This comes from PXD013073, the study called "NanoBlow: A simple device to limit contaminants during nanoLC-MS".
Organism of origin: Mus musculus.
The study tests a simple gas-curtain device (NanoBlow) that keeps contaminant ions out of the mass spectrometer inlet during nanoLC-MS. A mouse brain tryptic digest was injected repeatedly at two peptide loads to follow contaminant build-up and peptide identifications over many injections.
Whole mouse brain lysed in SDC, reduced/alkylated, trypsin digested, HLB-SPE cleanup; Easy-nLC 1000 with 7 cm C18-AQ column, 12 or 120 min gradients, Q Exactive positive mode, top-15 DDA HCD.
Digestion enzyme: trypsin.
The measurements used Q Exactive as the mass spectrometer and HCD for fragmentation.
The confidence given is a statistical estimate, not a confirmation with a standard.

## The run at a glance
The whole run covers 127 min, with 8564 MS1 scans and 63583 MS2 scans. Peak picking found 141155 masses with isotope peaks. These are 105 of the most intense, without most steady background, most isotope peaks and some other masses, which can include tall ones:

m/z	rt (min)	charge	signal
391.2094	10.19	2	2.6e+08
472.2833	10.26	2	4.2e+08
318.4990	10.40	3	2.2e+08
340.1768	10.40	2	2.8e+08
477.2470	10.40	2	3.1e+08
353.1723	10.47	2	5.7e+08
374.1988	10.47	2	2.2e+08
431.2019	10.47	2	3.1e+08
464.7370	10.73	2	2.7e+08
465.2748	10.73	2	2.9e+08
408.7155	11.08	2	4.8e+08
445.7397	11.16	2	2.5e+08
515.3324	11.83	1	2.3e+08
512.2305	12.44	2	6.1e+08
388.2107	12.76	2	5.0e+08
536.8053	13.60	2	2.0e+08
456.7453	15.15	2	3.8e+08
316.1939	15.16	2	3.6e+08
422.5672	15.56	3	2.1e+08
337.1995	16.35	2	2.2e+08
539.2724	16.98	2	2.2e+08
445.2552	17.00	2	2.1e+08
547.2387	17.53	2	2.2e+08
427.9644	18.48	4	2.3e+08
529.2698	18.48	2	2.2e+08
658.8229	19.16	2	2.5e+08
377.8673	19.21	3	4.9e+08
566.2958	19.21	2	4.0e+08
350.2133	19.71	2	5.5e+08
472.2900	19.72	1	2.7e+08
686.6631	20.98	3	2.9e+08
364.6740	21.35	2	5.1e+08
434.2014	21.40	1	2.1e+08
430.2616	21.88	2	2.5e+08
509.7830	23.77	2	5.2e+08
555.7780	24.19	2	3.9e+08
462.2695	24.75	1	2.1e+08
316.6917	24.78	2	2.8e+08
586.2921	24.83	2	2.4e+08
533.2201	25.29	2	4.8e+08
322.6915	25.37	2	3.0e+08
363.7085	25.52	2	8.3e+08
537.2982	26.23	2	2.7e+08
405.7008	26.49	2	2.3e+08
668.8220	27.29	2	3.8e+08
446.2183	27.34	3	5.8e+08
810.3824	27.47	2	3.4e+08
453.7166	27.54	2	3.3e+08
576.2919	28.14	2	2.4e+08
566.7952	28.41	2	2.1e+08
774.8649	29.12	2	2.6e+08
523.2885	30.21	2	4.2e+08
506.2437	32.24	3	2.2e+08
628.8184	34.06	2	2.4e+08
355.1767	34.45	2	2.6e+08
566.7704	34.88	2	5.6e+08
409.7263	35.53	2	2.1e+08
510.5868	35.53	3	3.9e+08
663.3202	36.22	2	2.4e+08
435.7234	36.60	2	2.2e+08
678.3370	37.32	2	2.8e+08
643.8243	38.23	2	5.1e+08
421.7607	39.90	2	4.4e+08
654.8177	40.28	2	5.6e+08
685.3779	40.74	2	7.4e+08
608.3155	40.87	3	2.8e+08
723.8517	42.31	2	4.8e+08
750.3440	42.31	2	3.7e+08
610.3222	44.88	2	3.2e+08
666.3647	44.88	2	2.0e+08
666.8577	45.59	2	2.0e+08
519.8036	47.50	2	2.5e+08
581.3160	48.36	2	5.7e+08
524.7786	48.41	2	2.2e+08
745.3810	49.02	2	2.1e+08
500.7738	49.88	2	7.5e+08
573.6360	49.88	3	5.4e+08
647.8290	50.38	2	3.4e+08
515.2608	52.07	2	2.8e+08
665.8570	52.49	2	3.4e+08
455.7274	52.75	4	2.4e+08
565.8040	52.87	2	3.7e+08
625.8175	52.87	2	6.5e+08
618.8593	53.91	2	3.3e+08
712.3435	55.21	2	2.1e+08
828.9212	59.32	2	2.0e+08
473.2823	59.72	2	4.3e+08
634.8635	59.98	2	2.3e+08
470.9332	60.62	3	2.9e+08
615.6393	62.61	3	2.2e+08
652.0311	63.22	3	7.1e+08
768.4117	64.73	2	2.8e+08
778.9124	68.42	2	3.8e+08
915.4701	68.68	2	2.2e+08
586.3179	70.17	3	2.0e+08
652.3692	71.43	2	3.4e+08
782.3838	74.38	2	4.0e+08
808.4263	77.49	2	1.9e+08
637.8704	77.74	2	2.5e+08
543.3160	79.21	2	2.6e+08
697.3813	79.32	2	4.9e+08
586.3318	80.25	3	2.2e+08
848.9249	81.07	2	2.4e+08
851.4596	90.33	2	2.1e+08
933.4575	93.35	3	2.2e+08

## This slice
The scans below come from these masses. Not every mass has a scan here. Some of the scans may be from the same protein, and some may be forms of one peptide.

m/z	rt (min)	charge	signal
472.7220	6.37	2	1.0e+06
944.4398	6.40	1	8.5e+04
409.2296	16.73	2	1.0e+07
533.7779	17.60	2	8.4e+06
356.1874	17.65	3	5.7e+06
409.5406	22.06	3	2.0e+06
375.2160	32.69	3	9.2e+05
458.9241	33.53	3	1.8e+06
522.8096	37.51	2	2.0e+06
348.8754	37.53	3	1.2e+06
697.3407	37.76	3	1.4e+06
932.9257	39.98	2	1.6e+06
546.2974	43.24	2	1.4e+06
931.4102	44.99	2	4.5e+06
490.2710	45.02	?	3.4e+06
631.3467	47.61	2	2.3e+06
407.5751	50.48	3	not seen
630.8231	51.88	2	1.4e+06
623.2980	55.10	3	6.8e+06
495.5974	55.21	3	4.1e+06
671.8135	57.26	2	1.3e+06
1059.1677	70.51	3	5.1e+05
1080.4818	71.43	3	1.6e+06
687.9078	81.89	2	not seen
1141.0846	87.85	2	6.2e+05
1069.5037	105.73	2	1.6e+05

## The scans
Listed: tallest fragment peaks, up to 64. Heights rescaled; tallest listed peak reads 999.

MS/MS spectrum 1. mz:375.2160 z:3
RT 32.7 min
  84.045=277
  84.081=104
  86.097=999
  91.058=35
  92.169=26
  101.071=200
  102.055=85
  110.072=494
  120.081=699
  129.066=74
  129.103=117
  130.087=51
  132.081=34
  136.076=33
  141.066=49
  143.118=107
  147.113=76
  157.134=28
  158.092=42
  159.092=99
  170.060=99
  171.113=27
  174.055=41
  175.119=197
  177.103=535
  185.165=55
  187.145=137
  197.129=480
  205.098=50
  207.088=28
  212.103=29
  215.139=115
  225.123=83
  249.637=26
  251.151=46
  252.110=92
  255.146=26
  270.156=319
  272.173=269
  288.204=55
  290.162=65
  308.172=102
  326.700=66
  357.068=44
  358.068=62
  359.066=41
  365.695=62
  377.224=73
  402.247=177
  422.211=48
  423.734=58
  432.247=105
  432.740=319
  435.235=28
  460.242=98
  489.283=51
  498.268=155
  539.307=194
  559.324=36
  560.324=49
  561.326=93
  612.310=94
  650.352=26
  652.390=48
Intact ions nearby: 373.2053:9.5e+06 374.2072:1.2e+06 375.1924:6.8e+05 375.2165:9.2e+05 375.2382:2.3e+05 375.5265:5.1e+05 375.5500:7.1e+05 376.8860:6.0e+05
Fragment annotation: 175.119 = y1 +R | 288.204 = y2 +L | 402.247 = y3 +N | 539.307 = y4 +H | 270.156 = y4++ | 652.390 = y5 +L | 326.700 = y5++ | 377.224 = y6++ +T | 158.092 = y1-NH3 | 432.247 = y7-H2O++ | 432.740 = y7-NH3++ | 489.283 = y8-NH3++ | 225.123 = b2-H2O | 102.055 = a1 | 215.139 = a2 | 251.151 = int LH | 252.110 = int HN | 84.045 = imm(E-H2O) | 86.097 = imm(L/I) | 101.071 = imm(Q) | 110.072 = imm(H)
Interpretation: ELQTLHNLR 99%
Source protein: Kinesin heavy chain isoform 5C (Kif5c, P28738) (or a close relative)

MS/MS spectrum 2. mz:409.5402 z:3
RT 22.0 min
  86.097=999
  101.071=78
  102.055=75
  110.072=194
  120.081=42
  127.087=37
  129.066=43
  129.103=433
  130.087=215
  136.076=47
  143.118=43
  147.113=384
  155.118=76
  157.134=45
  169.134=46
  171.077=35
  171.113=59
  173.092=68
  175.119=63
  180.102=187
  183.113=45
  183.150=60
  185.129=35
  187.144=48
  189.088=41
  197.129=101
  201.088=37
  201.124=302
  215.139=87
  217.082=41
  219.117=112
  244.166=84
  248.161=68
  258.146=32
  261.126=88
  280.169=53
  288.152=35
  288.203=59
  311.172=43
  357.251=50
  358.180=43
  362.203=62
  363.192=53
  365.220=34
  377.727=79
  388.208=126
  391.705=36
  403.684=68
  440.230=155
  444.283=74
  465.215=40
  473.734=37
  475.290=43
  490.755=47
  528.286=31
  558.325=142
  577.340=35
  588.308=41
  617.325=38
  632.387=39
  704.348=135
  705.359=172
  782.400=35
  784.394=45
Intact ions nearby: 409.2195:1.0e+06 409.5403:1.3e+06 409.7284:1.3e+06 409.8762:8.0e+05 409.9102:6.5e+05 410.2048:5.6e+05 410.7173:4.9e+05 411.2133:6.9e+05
Fragment annotation: 147.113 = y1 +K | 357.251 = y3 +PI | 363.192 = y6++ +HAC(cam) | 782.400 = y7 +G | 391.705 = y7++ | 440.230 = y8++ +P | 490.755 = y9++ +T | 129.103 = y1-H2O | 130.087 = y1-NH3 | 183.113 = b2-CH4SO | 219.117 = a2 | 388.208 = precursor-CH4SO+++ | 86.097 = imm(L/I) | 110.072 = imm(H)
Interpretation: M(ox)VTPGHAC(cam)PIK 99%
Source protein: Fructose-bisphosphate aldolase C (Aldoc, P05063)

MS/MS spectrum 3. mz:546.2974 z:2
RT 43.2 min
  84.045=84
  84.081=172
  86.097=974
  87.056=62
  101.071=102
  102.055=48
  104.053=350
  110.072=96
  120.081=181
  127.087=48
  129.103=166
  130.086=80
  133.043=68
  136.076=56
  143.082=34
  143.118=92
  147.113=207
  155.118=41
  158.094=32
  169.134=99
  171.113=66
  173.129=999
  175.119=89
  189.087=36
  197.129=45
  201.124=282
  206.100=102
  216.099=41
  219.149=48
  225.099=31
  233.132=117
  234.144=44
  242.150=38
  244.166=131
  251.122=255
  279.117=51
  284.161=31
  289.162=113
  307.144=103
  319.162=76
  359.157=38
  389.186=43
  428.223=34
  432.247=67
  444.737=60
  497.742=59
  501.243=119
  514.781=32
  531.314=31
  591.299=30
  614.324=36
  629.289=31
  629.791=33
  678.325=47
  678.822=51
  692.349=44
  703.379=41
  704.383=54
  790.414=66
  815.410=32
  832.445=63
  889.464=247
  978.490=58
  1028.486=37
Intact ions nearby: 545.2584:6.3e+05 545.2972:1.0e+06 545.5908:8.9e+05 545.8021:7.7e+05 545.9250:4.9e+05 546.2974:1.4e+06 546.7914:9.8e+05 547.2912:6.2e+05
Fragment annotation: 147.113 = y1 +K | 244.166 = y2 +P | 703.379 = y6 | 790.414 = y7 +S | 978.490 = y9 +ST | 201.124 = b2 +LS | 129.103 = y1-H2O | 130.086 = y1-NH3 | 284.161 = b3-H2O | 173.129 = a2 | 189.087 = int ST | 84.081 = imm(K-NH3) | 86.097 = imm(L/I) | 87.056 = imm(N) | 104.053 = imm(M)
Interpretation: LSTSTMNLPK 99%
Source protein: MAP7 domain-containing protein 2 (Map7d2, A2AG50)
Apparently also in the isolation window: SIGDSVVIGDK [z=2] - 319.162 = y3 | 432.247 = y4 | 531.314 = y5 | 832.445 = y8 | 889.464 = y9

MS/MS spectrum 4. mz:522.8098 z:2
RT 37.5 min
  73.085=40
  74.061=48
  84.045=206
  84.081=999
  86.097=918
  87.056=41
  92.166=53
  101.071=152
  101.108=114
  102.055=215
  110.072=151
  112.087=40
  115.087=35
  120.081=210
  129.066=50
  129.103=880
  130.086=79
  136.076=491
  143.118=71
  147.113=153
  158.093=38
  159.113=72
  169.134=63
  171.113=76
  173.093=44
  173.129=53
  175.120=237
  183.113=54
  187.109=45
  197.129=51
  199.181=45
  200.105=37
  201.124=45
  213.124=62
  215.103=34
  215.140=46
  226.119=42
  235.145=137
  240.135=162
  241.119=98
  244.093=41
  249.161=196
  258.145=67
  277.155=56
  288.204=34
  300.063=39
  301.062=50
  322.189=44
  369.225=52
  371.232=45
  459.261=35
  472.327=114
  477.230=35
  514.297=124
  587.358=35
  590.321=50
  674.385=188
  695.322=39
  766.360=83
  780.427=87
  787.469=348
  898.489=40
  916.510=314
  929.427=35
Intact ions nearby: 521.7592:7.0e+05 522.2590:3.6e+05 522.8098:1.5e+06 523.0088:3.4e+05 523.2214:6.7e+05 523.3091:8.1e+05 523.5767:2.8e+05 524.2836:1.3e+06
Fragment annotation: 175.120 = y1 +R | 288.204 = y2 +L | 472.327 = y4 +IA | 587.358 = y5 +D | 674.385 = y6 +S | 787.469 = y7 +L | 916.510 = y8 +E | 258.145 = b2 +KE | 371.232 = b3 +L | 158.093 = y1-NH3 | 898.489 = y8-H2O | 240.135 = b2-H2O | 241.119 = b2-NH3 | 101.108 = a1 | 514.297 = precursor-NH3++ | 84.045 = imm(E-H2O) | 84.081 = imm(K-NH3) | 86.097 = imm(L/I) | 102.055 = imm(E) | 112.087 = imm(R-NH3)
Interpretation: KELSDIALR 99%
Source protein: Fructose-bisphosphate aldolase C (Aldoc, P05063)

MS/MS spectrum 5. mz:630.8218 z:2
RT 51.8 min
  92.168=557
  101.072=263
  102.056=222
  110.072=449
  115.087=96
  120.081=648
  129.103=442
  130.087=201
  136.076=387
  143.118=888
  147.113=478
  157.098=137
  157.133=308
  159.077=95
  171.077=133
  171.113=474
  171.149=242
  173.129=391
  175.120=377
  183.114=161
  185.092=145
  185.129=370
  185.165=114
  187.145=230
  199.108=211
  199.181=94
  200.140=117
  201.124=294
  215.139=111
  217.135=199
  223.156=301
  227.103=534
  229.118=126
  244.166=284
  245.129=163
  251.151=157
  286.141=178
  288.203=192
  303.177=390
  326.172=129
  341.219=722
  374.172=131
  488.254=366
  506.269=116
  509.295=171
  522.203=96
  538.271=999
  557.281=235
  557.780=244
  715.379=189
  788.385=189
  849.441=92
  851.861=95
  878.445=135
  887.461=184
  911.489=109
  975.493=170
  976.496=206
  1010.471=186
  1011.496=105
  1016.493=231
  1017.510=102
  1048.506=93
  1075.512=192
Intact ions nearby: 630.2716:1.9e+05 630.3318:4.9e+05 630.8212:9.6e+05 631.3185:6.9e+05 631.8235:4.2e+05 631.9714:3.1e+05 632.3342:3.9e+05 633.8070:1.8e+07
Fragment annotation: 175.120 = y1 +R | 303.177 = y2 +Q | 788.385 = y6 | 887.461 = y7 +V | 1016.493 = y8 +E | 557.281 = y9++ +P | 245.129 = b2 +FP | 374.172 = b3 +E | 715.379 = b6 +VEL | 217.135 = a2 | 101.072 = imm(Q) | 102.056 = imm(E) | 120.081 = imm(F) | 557.780 = y9++ isotope
Interpretation: FPEVELQDQR 95%
Source protein: Isoform 1 of Serine/threonine-protein kinase B-raf (Braf, P28028-1)
Apparently also in the isolation window: GLDPYNM(ox)LPPK [z=2] - 147.113 = y1 | 171.113 = b2 | 244.166 = y2 | 286.141 = b3 | 341.219 = y3 | 878.445 = y7 | 975.493 = y8

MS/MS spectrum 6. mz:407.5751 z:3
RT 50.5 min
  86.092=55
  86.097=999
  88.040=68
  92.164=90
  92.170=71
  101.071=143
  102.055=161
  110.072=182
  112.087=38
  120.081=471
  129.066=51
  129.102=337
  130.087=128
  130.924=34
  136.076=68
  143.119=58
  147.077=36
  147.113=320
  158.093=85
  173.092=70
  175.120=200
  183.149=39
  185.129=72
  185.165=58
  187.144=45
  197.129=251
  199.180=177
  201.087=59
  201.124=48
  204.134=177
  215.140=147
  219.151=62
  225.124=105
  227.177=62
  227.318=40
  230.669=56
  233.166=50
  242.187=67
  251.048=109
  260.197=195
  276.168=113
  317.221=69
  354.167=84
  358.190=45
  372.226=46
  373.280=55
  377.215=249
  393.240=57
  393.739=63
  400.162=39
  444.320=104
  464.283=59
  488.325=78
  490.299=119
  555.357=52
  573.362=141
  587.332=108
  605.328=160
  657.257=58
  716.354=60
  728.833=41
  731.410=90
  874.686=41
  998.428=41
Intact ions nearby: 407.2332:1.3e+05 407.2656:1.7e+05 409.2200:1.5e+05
Fragment annotation: 175.120 = y1 +R | 276.168 = y2 +T | 377.215 = y3 +T | 490.299 = y4 +L | 605.328 = y5 +D | 242.187 = b2 +KL | 488.325 = b4 +FV | 731.410 = b6 +QD | 158.093 = y1-NH3 | 716.354 = y6-NH3 | 358.190 = y6-H2O++ | 372.226 = b3-NH3 | 86.097 = imm(L/I) | 88.040 = imm(D) | 101.071 = imm(Q) | 112.087 = imm(R-NH3) | 120.081 = imm(F)
Interpretation: KLFVQDLTTR 99%
Source protein: Kinesin heavy chain isoform 5C (Kif5c, P28738)

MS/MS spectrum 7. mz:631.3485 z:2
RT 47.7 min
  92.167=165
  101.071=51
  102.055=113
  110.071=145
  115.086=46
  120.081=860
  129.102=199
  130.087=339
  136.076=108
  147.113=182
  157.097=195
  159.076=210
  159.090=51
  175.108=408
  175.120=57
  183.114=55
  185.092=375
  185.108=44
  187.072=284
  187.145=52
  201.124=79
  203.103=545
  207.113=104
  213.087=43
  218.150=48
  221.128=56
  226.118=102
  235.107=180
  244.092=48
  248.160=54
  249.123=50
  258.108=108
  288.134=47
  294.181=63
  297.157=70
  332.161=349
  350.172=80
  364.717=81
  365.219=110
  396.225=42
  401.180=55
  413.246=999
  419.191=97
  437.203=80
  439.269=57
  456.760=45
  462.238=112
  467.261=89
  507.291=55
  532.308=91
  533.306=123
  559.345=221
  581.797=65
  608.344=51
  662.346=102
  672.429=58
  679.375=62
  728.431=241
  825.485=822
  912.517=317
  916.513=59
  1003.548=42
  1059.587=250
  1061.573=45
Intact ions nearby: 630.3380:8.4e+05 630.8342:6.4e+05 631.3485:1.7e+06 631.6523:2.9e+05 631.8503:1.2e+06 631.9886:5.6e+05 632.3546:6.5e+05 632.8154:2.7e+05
Fragment annotation: 147.113 = y1 +K | 218.150 = y2 +A | 532.308 = y6 | 728.431 = y8 +PV | 364.717 = y8++ | 825.485 = y9 +P | 413.246 = y9++ | 912.517 = y10 +S | 456.760 = y10++ | 1059.587 = y11 +F | 203.103 = b2 +TT | 350.172 = b3 +F | 437.203 = b4 +S | 129.102 = y1-H2O | 130.087 = y1-NH3 | 201.124 = y2-NH3 | 185.092 = b2-H2O | 332.161 = b3-H2O | 419.191 = b4-H2O | 175.108 = a2 | 207.113 = int FS-CO | 221.128 = int TF-CO | 235.107 = int FS | 249.123 = int TF | 294.181 = int PPV | 365.219 = int PPVA | 507.291 = int PPVAAA | 120.081 = imm(F)
Interpretation: TTFSPPVAAATAK 99%
Source protein: Rap1 GTPase-activating protein 2 (Rap1gap2, Q5SVL6)

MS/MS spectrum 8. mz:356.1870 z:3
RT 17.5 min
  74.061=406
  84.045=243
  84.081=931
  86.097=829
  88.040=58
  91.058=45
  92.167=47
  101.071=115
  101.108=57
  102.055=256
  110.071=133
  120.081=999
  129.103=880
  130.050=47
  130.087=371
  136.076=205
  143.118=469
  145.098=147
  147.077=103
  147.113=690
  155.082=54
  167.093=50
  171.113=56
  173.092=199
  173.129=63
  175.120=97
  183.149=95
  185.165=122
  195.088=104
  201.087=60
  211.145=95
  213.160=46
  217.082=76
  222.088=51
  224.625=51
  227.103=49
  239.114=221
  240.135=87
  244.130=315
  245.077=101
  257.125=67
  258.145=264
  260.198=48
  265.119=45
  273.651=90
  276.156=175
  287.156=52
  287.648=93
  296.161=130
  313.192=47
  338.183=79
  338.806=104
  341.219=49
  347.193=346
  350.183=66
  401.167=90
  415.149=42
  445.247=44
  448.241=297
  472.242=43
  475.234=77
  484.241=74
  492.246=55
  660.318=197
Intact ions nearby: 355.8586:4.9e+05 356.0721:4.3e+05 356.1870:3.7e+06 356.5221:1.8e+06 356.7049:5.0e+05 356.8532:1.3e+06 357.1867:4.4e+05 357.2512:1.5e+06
Fragment annotation: 147.113 = y1 +K | 74.061 = y1++ | 276.156 = y2 +E | 347.193 = y3 +A | 448.241 = y4 +T | 224.625 = y4++ | 484.241 = y8++ | 472.242 = b4 | 129.103 = y1-H2O | 130.087 = y1-NH3 | 258.145 = y2-H2O | 475.234 = y8-H2O++ | 211.145 = b2-NH3 | 350.183 = precursor-H2O+++ | 84.045 = imm(E-H2O) | 84.081 = imm(K-NH3) | 88.040 = imm(D) | 101.108 = imm(K) | 102.055 = imm(E) | 120.081 = imm(F)
Interpretation: VKDEFTAEK 99%
Source protein: Microtubule-associated protein 2 (Map2, P20357)

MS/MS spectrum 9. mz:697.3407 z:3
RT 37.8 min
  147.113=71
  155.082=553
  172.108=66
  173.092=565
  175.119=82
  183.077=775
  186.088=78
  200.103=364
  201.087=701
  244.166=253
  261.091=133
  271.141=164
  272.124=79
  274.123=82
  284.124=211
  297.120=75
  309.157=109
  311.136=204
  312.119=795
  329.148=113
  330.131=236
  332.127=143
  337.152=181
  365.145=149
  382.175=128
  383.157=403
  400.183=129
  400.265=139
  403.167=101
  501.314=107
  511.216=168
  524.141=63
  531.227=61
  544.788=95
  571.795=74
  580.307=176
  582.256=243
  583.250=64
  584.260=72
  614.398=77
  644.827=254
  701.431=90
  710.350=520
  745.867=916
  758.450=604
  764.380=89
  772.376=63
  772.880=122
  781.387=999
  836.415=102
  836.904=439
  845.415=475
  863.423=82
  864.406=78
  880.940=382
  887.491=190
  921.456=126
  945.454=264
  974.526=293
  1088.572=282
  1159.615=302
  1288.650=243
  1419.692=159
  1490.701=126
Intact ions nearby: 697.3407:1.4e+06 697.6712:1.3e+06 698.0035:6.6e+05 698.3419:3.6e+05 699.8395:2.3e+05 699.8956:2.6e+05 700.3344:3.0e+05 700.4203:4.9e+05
Fragment annotation: 147.113 = y1 +K | 244.166 = y2 +P | 400.265 = y3 +R | 501.314 = y4 +T | 614.398 = y5 +L | 701.431 = y6 +S | 758.450 = y7 +G | 887.491 = y8 +E | 974.526 = y9 +S | 1088.572 = y10 +N | 544.788 = y10++ | 1159.615 = y11 +A | 580.307 = y11++ | 1288.650 = y12 +E | 644.827 = y12++ | 1419.692 = y13 +M | 710.350 = y13++ | 745.867 = y14++ +A | 781.387 = y15++ +A | 845.415 = y16++ +Q | 880.940 = y17++ +A | 945.454 = y18++ +E | 201.087 = b2 +EA | 330.131 = b3 +E | 571.795 = y11-NH3++ | 772.376 = y15-H2O++ | 772.880 = y15-NH3++ | 836.415 = y16-H2O++ | 836.904 = y16-NH3++ | 183.077 = b2-H2O | 312.119 = b3-H2O | 383.157 = b4-H2O | 511.216 = b5-H2O | 582.256 = b6-H2O | 173.092 = a2 | 172.108 = int AQ-CO | 186.088 = int AN | 200.103 = int AQ | 261.091 = int ME | 271.141 = int AQA | 272.124 = int AEA | 274.123 = int AAM | 311.136 = int EAQ-H2O | 329.148 = int EAQ | 332.127 = int AME | 400.183 = int AEAQ | 403.167 = int AAME
Interpretation: EAEAQAAMEANSEGSLTRPK 99%
Source protein: Complexin-1 (Cplx1, P63040)

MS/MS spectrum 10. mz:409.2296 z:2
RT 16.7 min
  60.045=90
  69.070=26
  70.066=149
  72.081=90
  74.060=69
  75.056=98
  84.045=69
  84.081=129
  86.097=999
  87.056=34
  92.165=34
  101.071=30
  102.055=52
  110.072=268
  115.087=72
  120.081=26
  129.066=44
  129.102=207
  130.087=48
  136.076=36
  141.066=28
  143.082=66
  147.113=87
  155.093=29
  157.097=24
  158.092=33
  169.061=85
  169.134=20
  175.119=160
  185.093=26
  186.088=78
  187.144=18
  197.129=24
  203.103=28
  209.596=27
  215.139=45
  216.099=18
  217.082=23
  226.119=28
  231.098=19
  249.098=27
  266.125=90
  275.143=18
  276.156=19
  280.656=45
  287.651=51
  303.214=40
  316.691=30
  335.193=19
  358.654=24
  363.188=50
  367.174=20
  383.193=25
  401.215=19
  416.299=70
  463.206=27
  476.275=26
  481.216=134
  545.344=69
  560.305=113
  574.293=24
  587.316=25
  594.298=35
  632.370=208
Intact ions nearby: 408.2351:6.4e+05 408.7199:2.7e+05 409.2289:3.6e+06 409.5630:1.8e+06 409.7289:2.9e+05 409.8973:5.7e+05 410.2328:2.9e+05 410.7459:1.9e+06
Fragment annotation: 147.113 = y1 +K | 276.156 = y2 +E | 363.188 = y3 +S | 476.275 = y4 +L | 186.088 = b2 +GQ | 129.102 = y1-H2O | 130.087 = y1-NH3 | 169.061 = b2-NH3 | 158.092 = a2 | 60.045 = imm(S) | 72.081 = imm(V) | 84.045 = imm(E-H2O) | 84.081 = imm(K-NH3) | 86.097 = imm(L/I) | 101.071 = imm(Q) | 102.055 = imm(E)
Interpretation: GQGVLSEK 98%
Source protein: Receptor expression-enhancing protein 2 (Reep2, Q8VCD6)

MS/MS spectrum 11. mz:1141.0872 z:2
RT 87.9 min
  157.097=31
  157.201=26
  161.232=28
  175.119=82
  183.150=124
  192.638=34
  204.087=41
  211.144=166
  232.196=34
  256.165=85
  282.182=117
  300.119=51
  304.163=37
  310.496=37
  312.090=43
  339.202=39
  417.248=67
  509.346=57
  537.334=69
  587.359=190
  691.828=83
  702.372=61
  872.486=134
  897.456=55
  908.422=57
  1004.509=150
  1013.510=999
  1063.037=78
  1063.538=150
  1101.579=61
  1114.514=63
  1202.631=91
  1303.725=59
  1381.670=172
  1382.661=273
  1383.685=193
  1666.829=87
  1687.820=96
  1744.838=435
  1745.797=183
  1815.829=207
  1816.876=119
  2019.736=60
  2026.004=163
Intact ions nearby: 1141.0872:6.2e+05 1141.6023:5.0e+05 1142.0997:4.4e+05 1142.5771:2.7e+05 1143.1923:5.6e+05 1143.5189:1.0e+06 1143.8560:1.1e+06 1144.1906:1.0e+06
Fragment annotation: 175.119 = y1 +R | 304.163 = y2 +E | 417.248 = y3 +L | 587.359 = y5 +GL | 702.372 = y6 +D | 872.486 = y8 +GL | 1101.579 = y10 +TQ | 1202.631 = y11 +T | 1687.820 = y16 | 1744.838 = y17 +G | 908.422 = y18++ +A | 2026.004 = y20 +PL | 1013.510 = y20++ | 1063.037 = y21++ +V | 157.097 = b2 +GV | 256.165 = b3 +V | 537.334 = b6 +PLA | 1004.509 = y20-H2O++ | 509.346 = a6 | 183.150 = int PL-CO | 211.144 = int PL | 282.182 = int PLA | 339.202 = int PLAG | 1063.538 = y21++ isotope
Interpretation: GVVPLAGTD(-h2o)GETTTQGLDGLLER 55% / GVVPLAGT(-h2o)DGETTTQGLDGLLER 15% / GVVPLAGTDGET(-h2o)TTQGLDGLLER 15%
Same sequence; the site is what is uncertain.
Source protein: Fructose-bisphosphate aldolase C (Aldoc, P05063)

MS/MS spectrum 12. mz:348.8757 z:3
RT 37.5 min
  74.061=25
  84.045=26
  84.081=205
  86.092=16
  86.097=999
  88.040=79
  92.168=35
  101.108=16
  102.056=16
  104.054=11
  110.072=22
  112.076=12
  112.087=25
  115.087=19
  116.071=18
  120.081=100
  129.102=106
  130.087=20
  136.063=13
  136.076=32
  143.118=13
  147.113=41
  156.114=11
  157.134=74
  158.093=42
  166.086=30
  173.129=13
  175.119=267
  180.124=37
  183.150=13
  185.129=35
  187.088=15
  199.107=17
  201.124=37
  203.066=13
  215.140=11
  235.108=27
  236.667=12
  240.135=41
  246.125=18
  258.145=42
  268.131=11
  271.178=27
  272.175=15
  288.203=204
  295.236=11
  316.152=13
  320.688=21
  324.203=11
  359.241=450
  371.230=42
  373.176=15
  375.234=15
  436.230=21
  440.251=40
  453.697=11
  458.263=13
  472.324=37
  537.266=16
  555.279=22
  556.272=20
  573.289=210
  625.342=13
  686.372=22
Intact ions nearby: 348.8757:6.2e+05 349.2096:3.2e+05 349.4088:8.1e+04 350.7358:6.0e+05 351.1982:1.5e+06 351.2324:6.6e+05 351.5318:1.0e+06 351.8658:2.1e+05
Same neutral mass as scan 4, at another charge and at about the same time. Shared peaks include scan 4's b2, b3, y1, y2 and y4.
Fragment annotation: 175.119 = y1 +R | 288.203 = y2 +L | 359.241 = y3 +A | 180.124 = y3++ | 472.324 = y4 +I | 236.667 = y4++ | 258.145 = b2 +KE | 371.230 = b3 +L | 458.263 = b4 +S | 573.289 = b5 +D | 686.372 = b6 +I | 158.093 = y1-NH3 | 271.178 = y2-NH3 | 240.135 = b2-H2O | 440.251 = b4-H2O | 555.279 = b5-H2O | 101.108 = a1 | 157.134 = int IA-CO | 173.129 = int LS-CO | 185.129 = int IA | 201.124 = int LS | 203.066 = int SD | 316.152 = int LSD | 84.045 = imm(E-H2O) | 84.081 = imm(K-NH3) | 86.097 = imm(L/I) | 88.040 = imm(D) | 102.056 = imm(E) | 112.087 = imm(R-NH3)
Interpretation: KELSDIALR 99%
Source protein: Fructose-bisphosphate aldolase C (Aldoc, P05063)

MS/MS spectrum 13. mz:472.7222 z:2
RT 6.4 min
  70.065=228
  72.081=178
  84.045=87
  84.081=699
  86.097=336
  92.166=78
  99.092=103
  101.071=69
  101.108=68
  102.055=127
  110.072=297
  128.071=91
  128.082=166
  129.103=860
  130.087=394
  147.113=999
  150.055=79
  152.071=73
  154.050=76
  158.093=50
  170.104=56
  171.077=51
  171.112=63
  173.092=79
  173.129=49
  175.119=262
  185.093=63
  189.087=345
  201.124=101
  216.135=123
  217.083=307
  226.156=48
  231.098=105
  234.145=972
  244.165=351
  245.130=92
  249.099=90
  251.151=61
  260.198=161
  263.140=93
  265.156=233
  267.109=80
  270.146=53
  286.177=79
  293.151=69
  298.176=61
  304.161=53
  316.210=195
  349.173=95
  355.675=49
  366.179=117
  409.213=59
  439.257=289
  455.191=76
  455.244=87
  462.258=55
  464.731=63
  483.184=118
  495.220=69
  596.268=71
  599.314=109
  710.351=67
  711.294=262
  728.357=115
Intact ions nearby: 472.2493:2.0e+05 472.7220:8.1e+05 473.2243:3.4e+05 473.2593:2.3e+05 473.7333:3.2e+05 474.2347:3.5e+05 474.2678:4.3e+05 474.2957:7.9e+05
Fragment annotation: 147.113 = y1 +K | 234.145 = y2 +S | 349.173 = y3 +D | 462.258 = y4 +I | 599.314 = y5 +H | 728.357 = y6 +E | 217.083 = b2 +SE | 483.184 = b4 +EH | 596.268 = b5 +I | 711.294 = b6 +D | 129.103 = y1-H2O | 130.087 = y1-NH3 | 216.135 = y2-H2O | 710.351 = y6-H2O | 355.675 = y6-H2O++ | 189.087 = a2 | 455.191 = a4 | 249.099 = int EH-H2O | 251.151 = int HI | 267.109 = int EH | 366.179 = int HID | 495.220 = int EHID | 84.045 = imm(E-H2O) | 84.081 = imm(K-NH3) | 86.097 = imm(L/I) | 101.108 = imm(K) | 102.055 = imm(E) | 110.072 = imm(H)
Interpretation: SEEHIDSK 99%
Source protein: Microtubule-associated protein 2 (Map2, P20357)

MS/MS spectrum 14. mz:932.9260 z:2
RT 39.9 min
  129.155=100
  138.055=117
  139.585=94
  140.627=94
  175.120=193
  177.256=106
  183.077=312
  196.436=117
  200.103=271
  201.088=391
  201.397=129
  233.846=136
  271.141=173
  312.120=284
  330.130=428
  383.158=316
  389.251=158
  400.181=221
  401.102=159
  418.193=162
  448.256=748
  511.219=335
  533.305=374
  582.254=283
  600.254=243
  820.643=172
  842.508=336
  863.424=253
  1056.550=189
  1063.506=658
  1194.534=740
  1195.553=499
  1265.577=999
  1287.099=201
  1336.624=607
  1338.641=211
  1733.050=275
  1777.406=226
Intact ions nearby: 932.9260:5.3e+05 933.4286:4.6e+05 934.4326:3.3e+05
Against scan 9, the neutral mass is about 225.16 Da lighter. Shared peaks include that scan's b2 and b3. Moved by the same mass: scan 9's y10 to 863.424 (y8 here), y12 to 1063.506 (y10 here), y13 to 1194.534 (y11 here).
Fragment annotation: 175.120 = y1 +R | 389.251 = y3 +LT | 533.305 = y5 +GS | 863.424 = y8 +NSE | 1063.506 = y10 +EA | 1194.534 = y11 +M | 1265.577 = y12 +A | 1336.624 = y13 +A | 201.088 = b2 +EA | 330.130 = b3 +E | 600.254 = b6 +AQA | 183.077 = b2-H2O | 312.120 = b3-H2O | 383.158 = b4-H2O | 511.219 = b5-H2O | 582.254 = b6-H2O | 200.103 = int AQ | 271.141 = int AQA | 400.181 = int AEAQ
Interpretation: EAEAQAAMEANSEGSLTR 99%
Source protein: Complexin-1 (Cplx1, P63040)

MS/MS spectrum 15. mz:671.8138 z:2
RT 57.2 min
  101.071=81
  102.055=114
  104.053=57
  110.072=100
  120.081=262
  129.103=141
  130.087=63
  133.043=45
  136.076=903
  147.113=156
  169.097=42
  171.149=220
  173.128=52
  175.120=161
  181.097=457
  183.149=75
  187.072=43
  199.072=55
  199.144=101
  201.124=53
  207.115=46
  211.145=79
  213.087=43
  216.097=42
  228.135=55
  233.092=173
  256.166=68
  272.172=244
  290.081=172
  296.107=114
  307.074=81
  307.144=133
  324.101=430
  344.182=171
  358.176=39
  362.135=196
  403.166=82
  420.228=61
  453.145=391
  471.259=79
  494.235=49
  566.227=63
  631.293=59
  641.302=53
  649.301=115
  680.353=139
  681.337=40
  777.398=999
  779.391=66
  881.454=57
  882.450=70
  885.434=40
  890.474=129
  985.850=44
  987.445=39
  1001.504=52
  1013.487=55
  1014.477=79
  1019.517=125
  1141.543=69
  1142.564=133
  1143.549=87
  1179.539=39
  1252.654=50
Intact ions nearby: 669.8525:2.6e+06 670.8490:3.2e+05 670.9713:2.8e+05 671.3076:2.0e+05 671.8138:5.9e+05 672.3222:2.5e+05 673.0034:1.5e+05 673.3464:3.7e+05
Fragment annotation: 147.113 = y1 +K | 307.144 = y2 +C(cam) | 420.228 = y3 +L | 777.398 = y6 +PPY | 890.474 = y7 +L | 1019.517 = y8 +E | 324.101 = b2 +YC(cam) | 453.145 = b3 +E | 566.227 = b4 +L | 129.103 = y1-H2O | 130.087 = y1-NH3 | 1001.504 = y8-H2O | 296.107 = a2 | 183.149 = int LP-CO | 211.145 = int LP | 290.081 = int C(cam)E | 358.176 = int PPY | 403.166 = int C(cam)EL | 471.259 = int LPPY | 631.293 = int PPYLC(cam) | 102.055 = imm(E) | 133.043 = imm(C(cam)) | 136.076 = imm(Y)
Interpretation: YC(cam)ELPPYLC(cam)K 99%
Source protein: Lysophospholipase D GDPD1 (Gdpd1, Q9CRY7)

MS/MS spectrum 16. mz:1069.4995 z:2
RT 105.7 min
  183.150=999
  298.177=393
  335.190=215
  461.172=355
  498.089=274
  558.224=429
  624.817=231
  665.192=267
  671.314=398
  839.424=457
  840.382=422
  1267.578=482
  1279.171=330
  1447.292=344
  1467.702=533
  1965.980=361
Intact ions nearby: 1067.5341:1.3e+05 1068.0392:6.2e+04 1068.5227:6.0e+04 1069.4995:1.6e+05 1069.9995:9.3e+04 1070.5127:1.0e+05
Fragment annotation: 335.190 = y3 +TSK | 840.382 = y8 | 1267.578 = y12 | 1467.702 = y14 +SL | 839.424 = y16++ +PI | 461.172 = b4 | 558.224 = b5 +P | 671.314 = b6 +I | 298.177 = int PIS
Interpretation: (pyro)-QDSFPISLEQAVTDAAM(ox)TSK 90%
Source protein: Microtubule-associated protein 2 (Map2, P20357)

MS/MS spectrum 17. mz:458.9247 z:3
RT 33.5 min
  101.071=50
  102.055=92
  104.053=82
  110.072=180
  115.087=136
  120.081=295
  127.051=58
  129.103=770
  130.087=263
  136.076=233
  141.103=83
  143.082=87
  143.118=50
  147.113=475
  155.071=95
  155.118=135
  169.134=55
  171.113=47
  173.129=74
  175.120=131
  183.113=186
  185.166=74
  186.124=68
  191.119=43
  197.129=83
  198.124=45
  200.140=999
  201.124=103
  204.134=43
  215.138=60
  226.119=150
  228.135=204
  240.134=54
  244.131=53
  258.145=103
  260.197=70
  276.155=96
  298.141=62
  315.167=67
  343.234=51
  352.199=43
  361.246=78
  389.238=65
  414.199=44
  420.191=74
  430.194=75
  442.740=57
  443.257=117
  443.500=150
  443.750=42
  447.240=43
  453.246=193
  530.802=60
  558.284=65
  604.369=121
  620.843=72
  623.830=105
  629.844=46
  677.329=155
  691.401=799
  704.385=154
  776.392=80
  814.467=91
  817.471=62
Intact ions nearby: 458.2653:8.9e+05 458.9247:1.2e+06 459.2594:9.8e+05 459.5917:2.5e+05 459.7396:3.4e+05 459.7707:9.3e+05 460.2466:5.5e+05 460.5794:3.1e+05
Fragment annotation: 147.113 = y1 +K | 276.155 = y2 +E | 389.238 = y3 +L | 704.385 = y6 +DTV | 817.471 = y7 +L | 530.802 = y9++ +DK | 623.830 = y11++ +AN(deam) | 200.140 = b2 +KA | 315.167 = b3 +N(deam) | 430.194 = b4 +D | 558.284 = b5 +K | 129.103 = y1-H2O | 130.087 = y1-NH3 | 258.145 = y2-H2O | 183.113 = b2-NH3 | 298.141 = b3-NH3 | 453.246 = precursor-NH3+++ | 102.055 = imm(E)
Interpretation: KAN(deam)DKLDTVLEK 90%
Source protein: Microtubule-associated protein 2 (Map2, P20357)

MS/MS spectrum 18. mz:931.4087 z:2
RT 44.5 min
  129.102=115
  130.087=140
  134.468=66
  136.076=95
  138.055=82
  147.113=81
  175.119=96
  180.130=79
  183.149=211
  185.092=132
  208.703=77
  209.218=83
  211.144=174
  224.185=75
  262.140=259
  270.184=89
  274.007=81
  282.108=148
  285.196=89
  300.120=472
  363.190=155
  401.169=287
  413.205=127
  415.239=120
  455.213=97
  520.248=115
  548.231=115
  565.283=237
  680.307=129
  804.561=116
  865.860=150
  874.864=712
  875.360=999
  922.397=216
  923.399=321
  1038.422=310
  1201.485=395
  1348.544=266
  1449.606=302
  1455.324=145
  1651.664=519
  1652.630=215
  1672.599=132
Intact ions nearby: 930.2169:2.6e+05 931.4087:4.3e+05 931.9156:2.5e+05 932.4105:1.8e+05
Fragment annotation: 147.113 = y1 +K | 262.140 = y2 +D | 363.190 = y3 +T | 565.283 = y5 +TT | 680.307 = y6 +D | 923.399 = y8 +NE | 1038.422 = y9 +D | 1201.485 = y10 +Y | 1348.544 = y11 +F | 1449.606 = y12 +T | 1651.664 = y14 +SD | 874.864 = y15++ +P | 211.144 = b2 +IP | 413.205 = b4 +SD | 129.102 = y1-H2O | 130.087 = y1-NH3 | 865.860 = y15-H2O++ | 183.149 = a2 | 270.184 = a3 | 922.397 = precursor-H2O++ | 185.092 = int PS | 282.108 = int PSD-H2O | 300.120 = int PSD | 401.169 = int PSDT | 136.076 = imm(Y) | 875.360 = y15++ isotope
Interpretation: IPSDTFYDNEDTTTDK 99%
Source protein: Dystroglycan 1 (Dag1, Q62165)

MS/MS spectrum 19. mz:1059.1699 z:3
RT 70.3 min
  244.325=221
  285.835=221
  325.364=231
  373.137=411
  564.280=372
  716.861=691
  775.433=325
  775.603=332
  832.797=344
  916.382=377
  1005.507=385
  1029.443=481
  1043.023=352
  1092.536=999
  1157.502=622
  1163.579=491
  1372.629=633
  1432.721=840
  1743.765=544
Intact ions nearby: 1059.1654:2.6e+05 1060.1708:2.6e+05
Fragment annotation: 564.280 = y5 | 1005.507 = y10 | 1092.536 = y11 +S | 1163.579 = y12 +A | 1432.721 = y15 +PTA | 716.861 = y15++ | 916.382 = b8 | 1029.443 = b9 +L | 1157.502 = b10 +Q | 1743.765 = b15 | 373.137 = int QED
Interpretation: DRPSESDELQTIQEDPTAASGGLDVMASQK 90%
Source protein: Myelin basic protein (Mbp, P04370)

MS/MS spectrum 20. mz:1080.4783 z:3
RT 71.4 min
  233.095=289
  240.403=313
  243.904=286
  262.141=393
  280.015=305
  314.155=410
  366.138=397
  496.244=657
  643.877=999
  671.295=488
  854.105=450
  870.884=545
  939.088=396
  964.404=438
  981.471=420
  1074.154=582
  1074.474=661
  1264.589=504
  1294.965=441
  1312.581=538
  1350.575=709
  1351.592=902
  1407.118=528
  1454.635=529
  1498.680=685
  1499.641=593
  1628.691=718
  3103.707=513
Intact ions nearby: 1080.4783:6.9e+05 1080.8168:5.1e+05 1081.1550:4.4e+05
Fragment annotation: none
Interpretation: no peptide assigned

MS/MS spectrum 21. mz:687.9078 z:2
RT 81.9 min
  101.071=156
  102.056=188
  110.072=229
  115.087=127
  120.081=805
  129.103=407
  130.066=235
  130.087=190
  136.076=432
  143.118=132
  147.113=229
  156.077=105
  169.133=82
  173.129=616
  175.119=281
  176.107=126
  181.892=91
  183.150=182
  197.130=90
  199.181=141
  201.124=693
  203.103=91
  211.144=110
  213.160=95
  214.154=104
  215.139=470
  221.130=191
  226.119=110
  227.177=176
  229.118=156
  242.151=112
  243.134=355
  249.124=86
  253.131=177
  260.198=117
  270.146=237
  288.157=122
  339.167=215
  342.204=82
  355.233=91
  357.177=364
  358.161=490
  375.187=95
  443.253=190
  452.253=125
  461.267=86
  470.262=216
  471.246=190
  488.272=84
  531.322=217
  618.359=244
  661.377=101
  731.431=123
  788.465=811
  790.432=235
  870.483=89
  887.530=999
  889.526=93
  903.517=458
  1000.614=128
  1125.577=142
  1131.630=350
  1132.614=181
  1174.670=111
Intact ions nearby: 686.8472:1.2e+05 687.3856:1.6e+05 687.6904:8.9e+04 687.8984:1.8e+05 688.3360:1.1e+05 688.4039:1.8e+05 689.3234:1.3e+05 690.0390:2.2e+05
Fragment annotation: 175.119 = y1 +R | 531.322 = y5 | 618.359 = y6 +S | 731.431 = y7 +L | 788.465 = y8 +G | 887.530 = y9 +V | 1000.614 = y10 +I | 1174.670 = y12 +SS | 201.124 = b2 +SL | 288.157 = b3 +S | 375.187 = b4 +S | 488.272 = b5 +I | 270.146 = b3-H2O | 357.177 = b4-H2O | 470.262 = b5-H2O | 173.129 = a2
Interpretation: SLSSIVGLSGVSLR 99%
Source protein: Voltage-gated potassium channel KCNC3 (Kcnc3, Q63959)

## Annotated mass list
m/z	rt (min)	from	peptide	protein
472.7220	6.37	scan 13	SEEHIDSK	Map2
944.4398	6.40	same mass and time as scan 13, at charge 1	SEEHIDSK	Map2
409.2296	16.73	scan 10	GQGVLSEK	Reep2
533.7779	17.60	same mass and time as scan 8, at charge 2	VKDEFTAEK	Map2
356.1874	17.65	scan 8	VKDEFTAEK	Map2
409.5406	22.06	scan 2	M(ox)VTPGHAC(cam)PIK	Aldoc
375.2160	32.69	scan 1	ELQTLHNLR	Kif5c (or a close relative)
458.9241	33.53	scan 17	KAN(deam)DKLDTVLEK	Map2
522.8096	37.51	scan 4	KELSDIALR	Aldoc
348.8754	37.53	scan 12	KELSDIALR	Aldoc
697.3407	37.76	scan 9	EAEAQAAMEANSEGSLTRPK	Cplx1
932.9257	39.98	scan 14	EAEAQAAMEANSEGSLTR	Cplx1
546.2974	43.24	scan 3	LSTSTMNLPK	Map7d2
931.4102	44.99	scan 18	IPSDTFYDNEDTTTDK	Dag1
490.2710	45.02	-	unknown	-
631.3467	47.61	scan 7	TTFSPPVAAATAK	Rap1gap2
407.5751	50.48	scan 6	KLFVQDLTTR	Kif5c
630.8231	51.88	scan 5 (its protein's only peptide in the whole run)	FPEVELQDQR	Braf (rests on one peptide)
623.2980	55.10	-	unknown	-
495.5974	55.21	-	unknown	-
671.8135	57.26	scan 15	YC(cam)ELPPYLC(cam)K	Gdpd1
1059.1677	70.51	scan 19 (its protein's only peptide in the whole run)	DRPSESDELQTIQEDPTAASGGLDVMASQK	Mbp (rests on one peptide)
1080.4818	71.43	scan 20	unknown	-
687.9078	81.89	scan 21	SLSSIVGLSGVSLR	Kcnc3
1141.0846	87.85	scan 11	GVVPLAGTD(-h2o)GETTTQGLDGLLER (site uncertain)	Aldoc
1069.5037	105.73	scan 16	(pyro)-QDSFPISLEQAVTDAAM(ox)TSK	Map2

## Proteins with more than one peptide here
- Scans 1 and 6: 2 peptides of Kinesin heavy chain isoform 5C (Kif5c, P28738). These scans cover residues 793-811 of its 956 residues. 1 of the peptides could also come from a close relative.
- Scans 2, 4, 11 and 12: 3 peptides of Fructose-bisphosphate aldolase C (Aldoc, P05063). These scans cover residues 14-22, 112-134 and 233-243 of its 363 residues.
- Scans 8, 13, 16 and 17: 4 peptides of Microtubule-associated protein 2 (Map2, P20357). These scans cover residues 494-513, 927-935 and 957-976 of its 1828 residues.
- Scans 9 and 14: 2 peptides of Complexin-1 (Cplx1, P63040). These scans cover residues 79-98 of its 134 residues.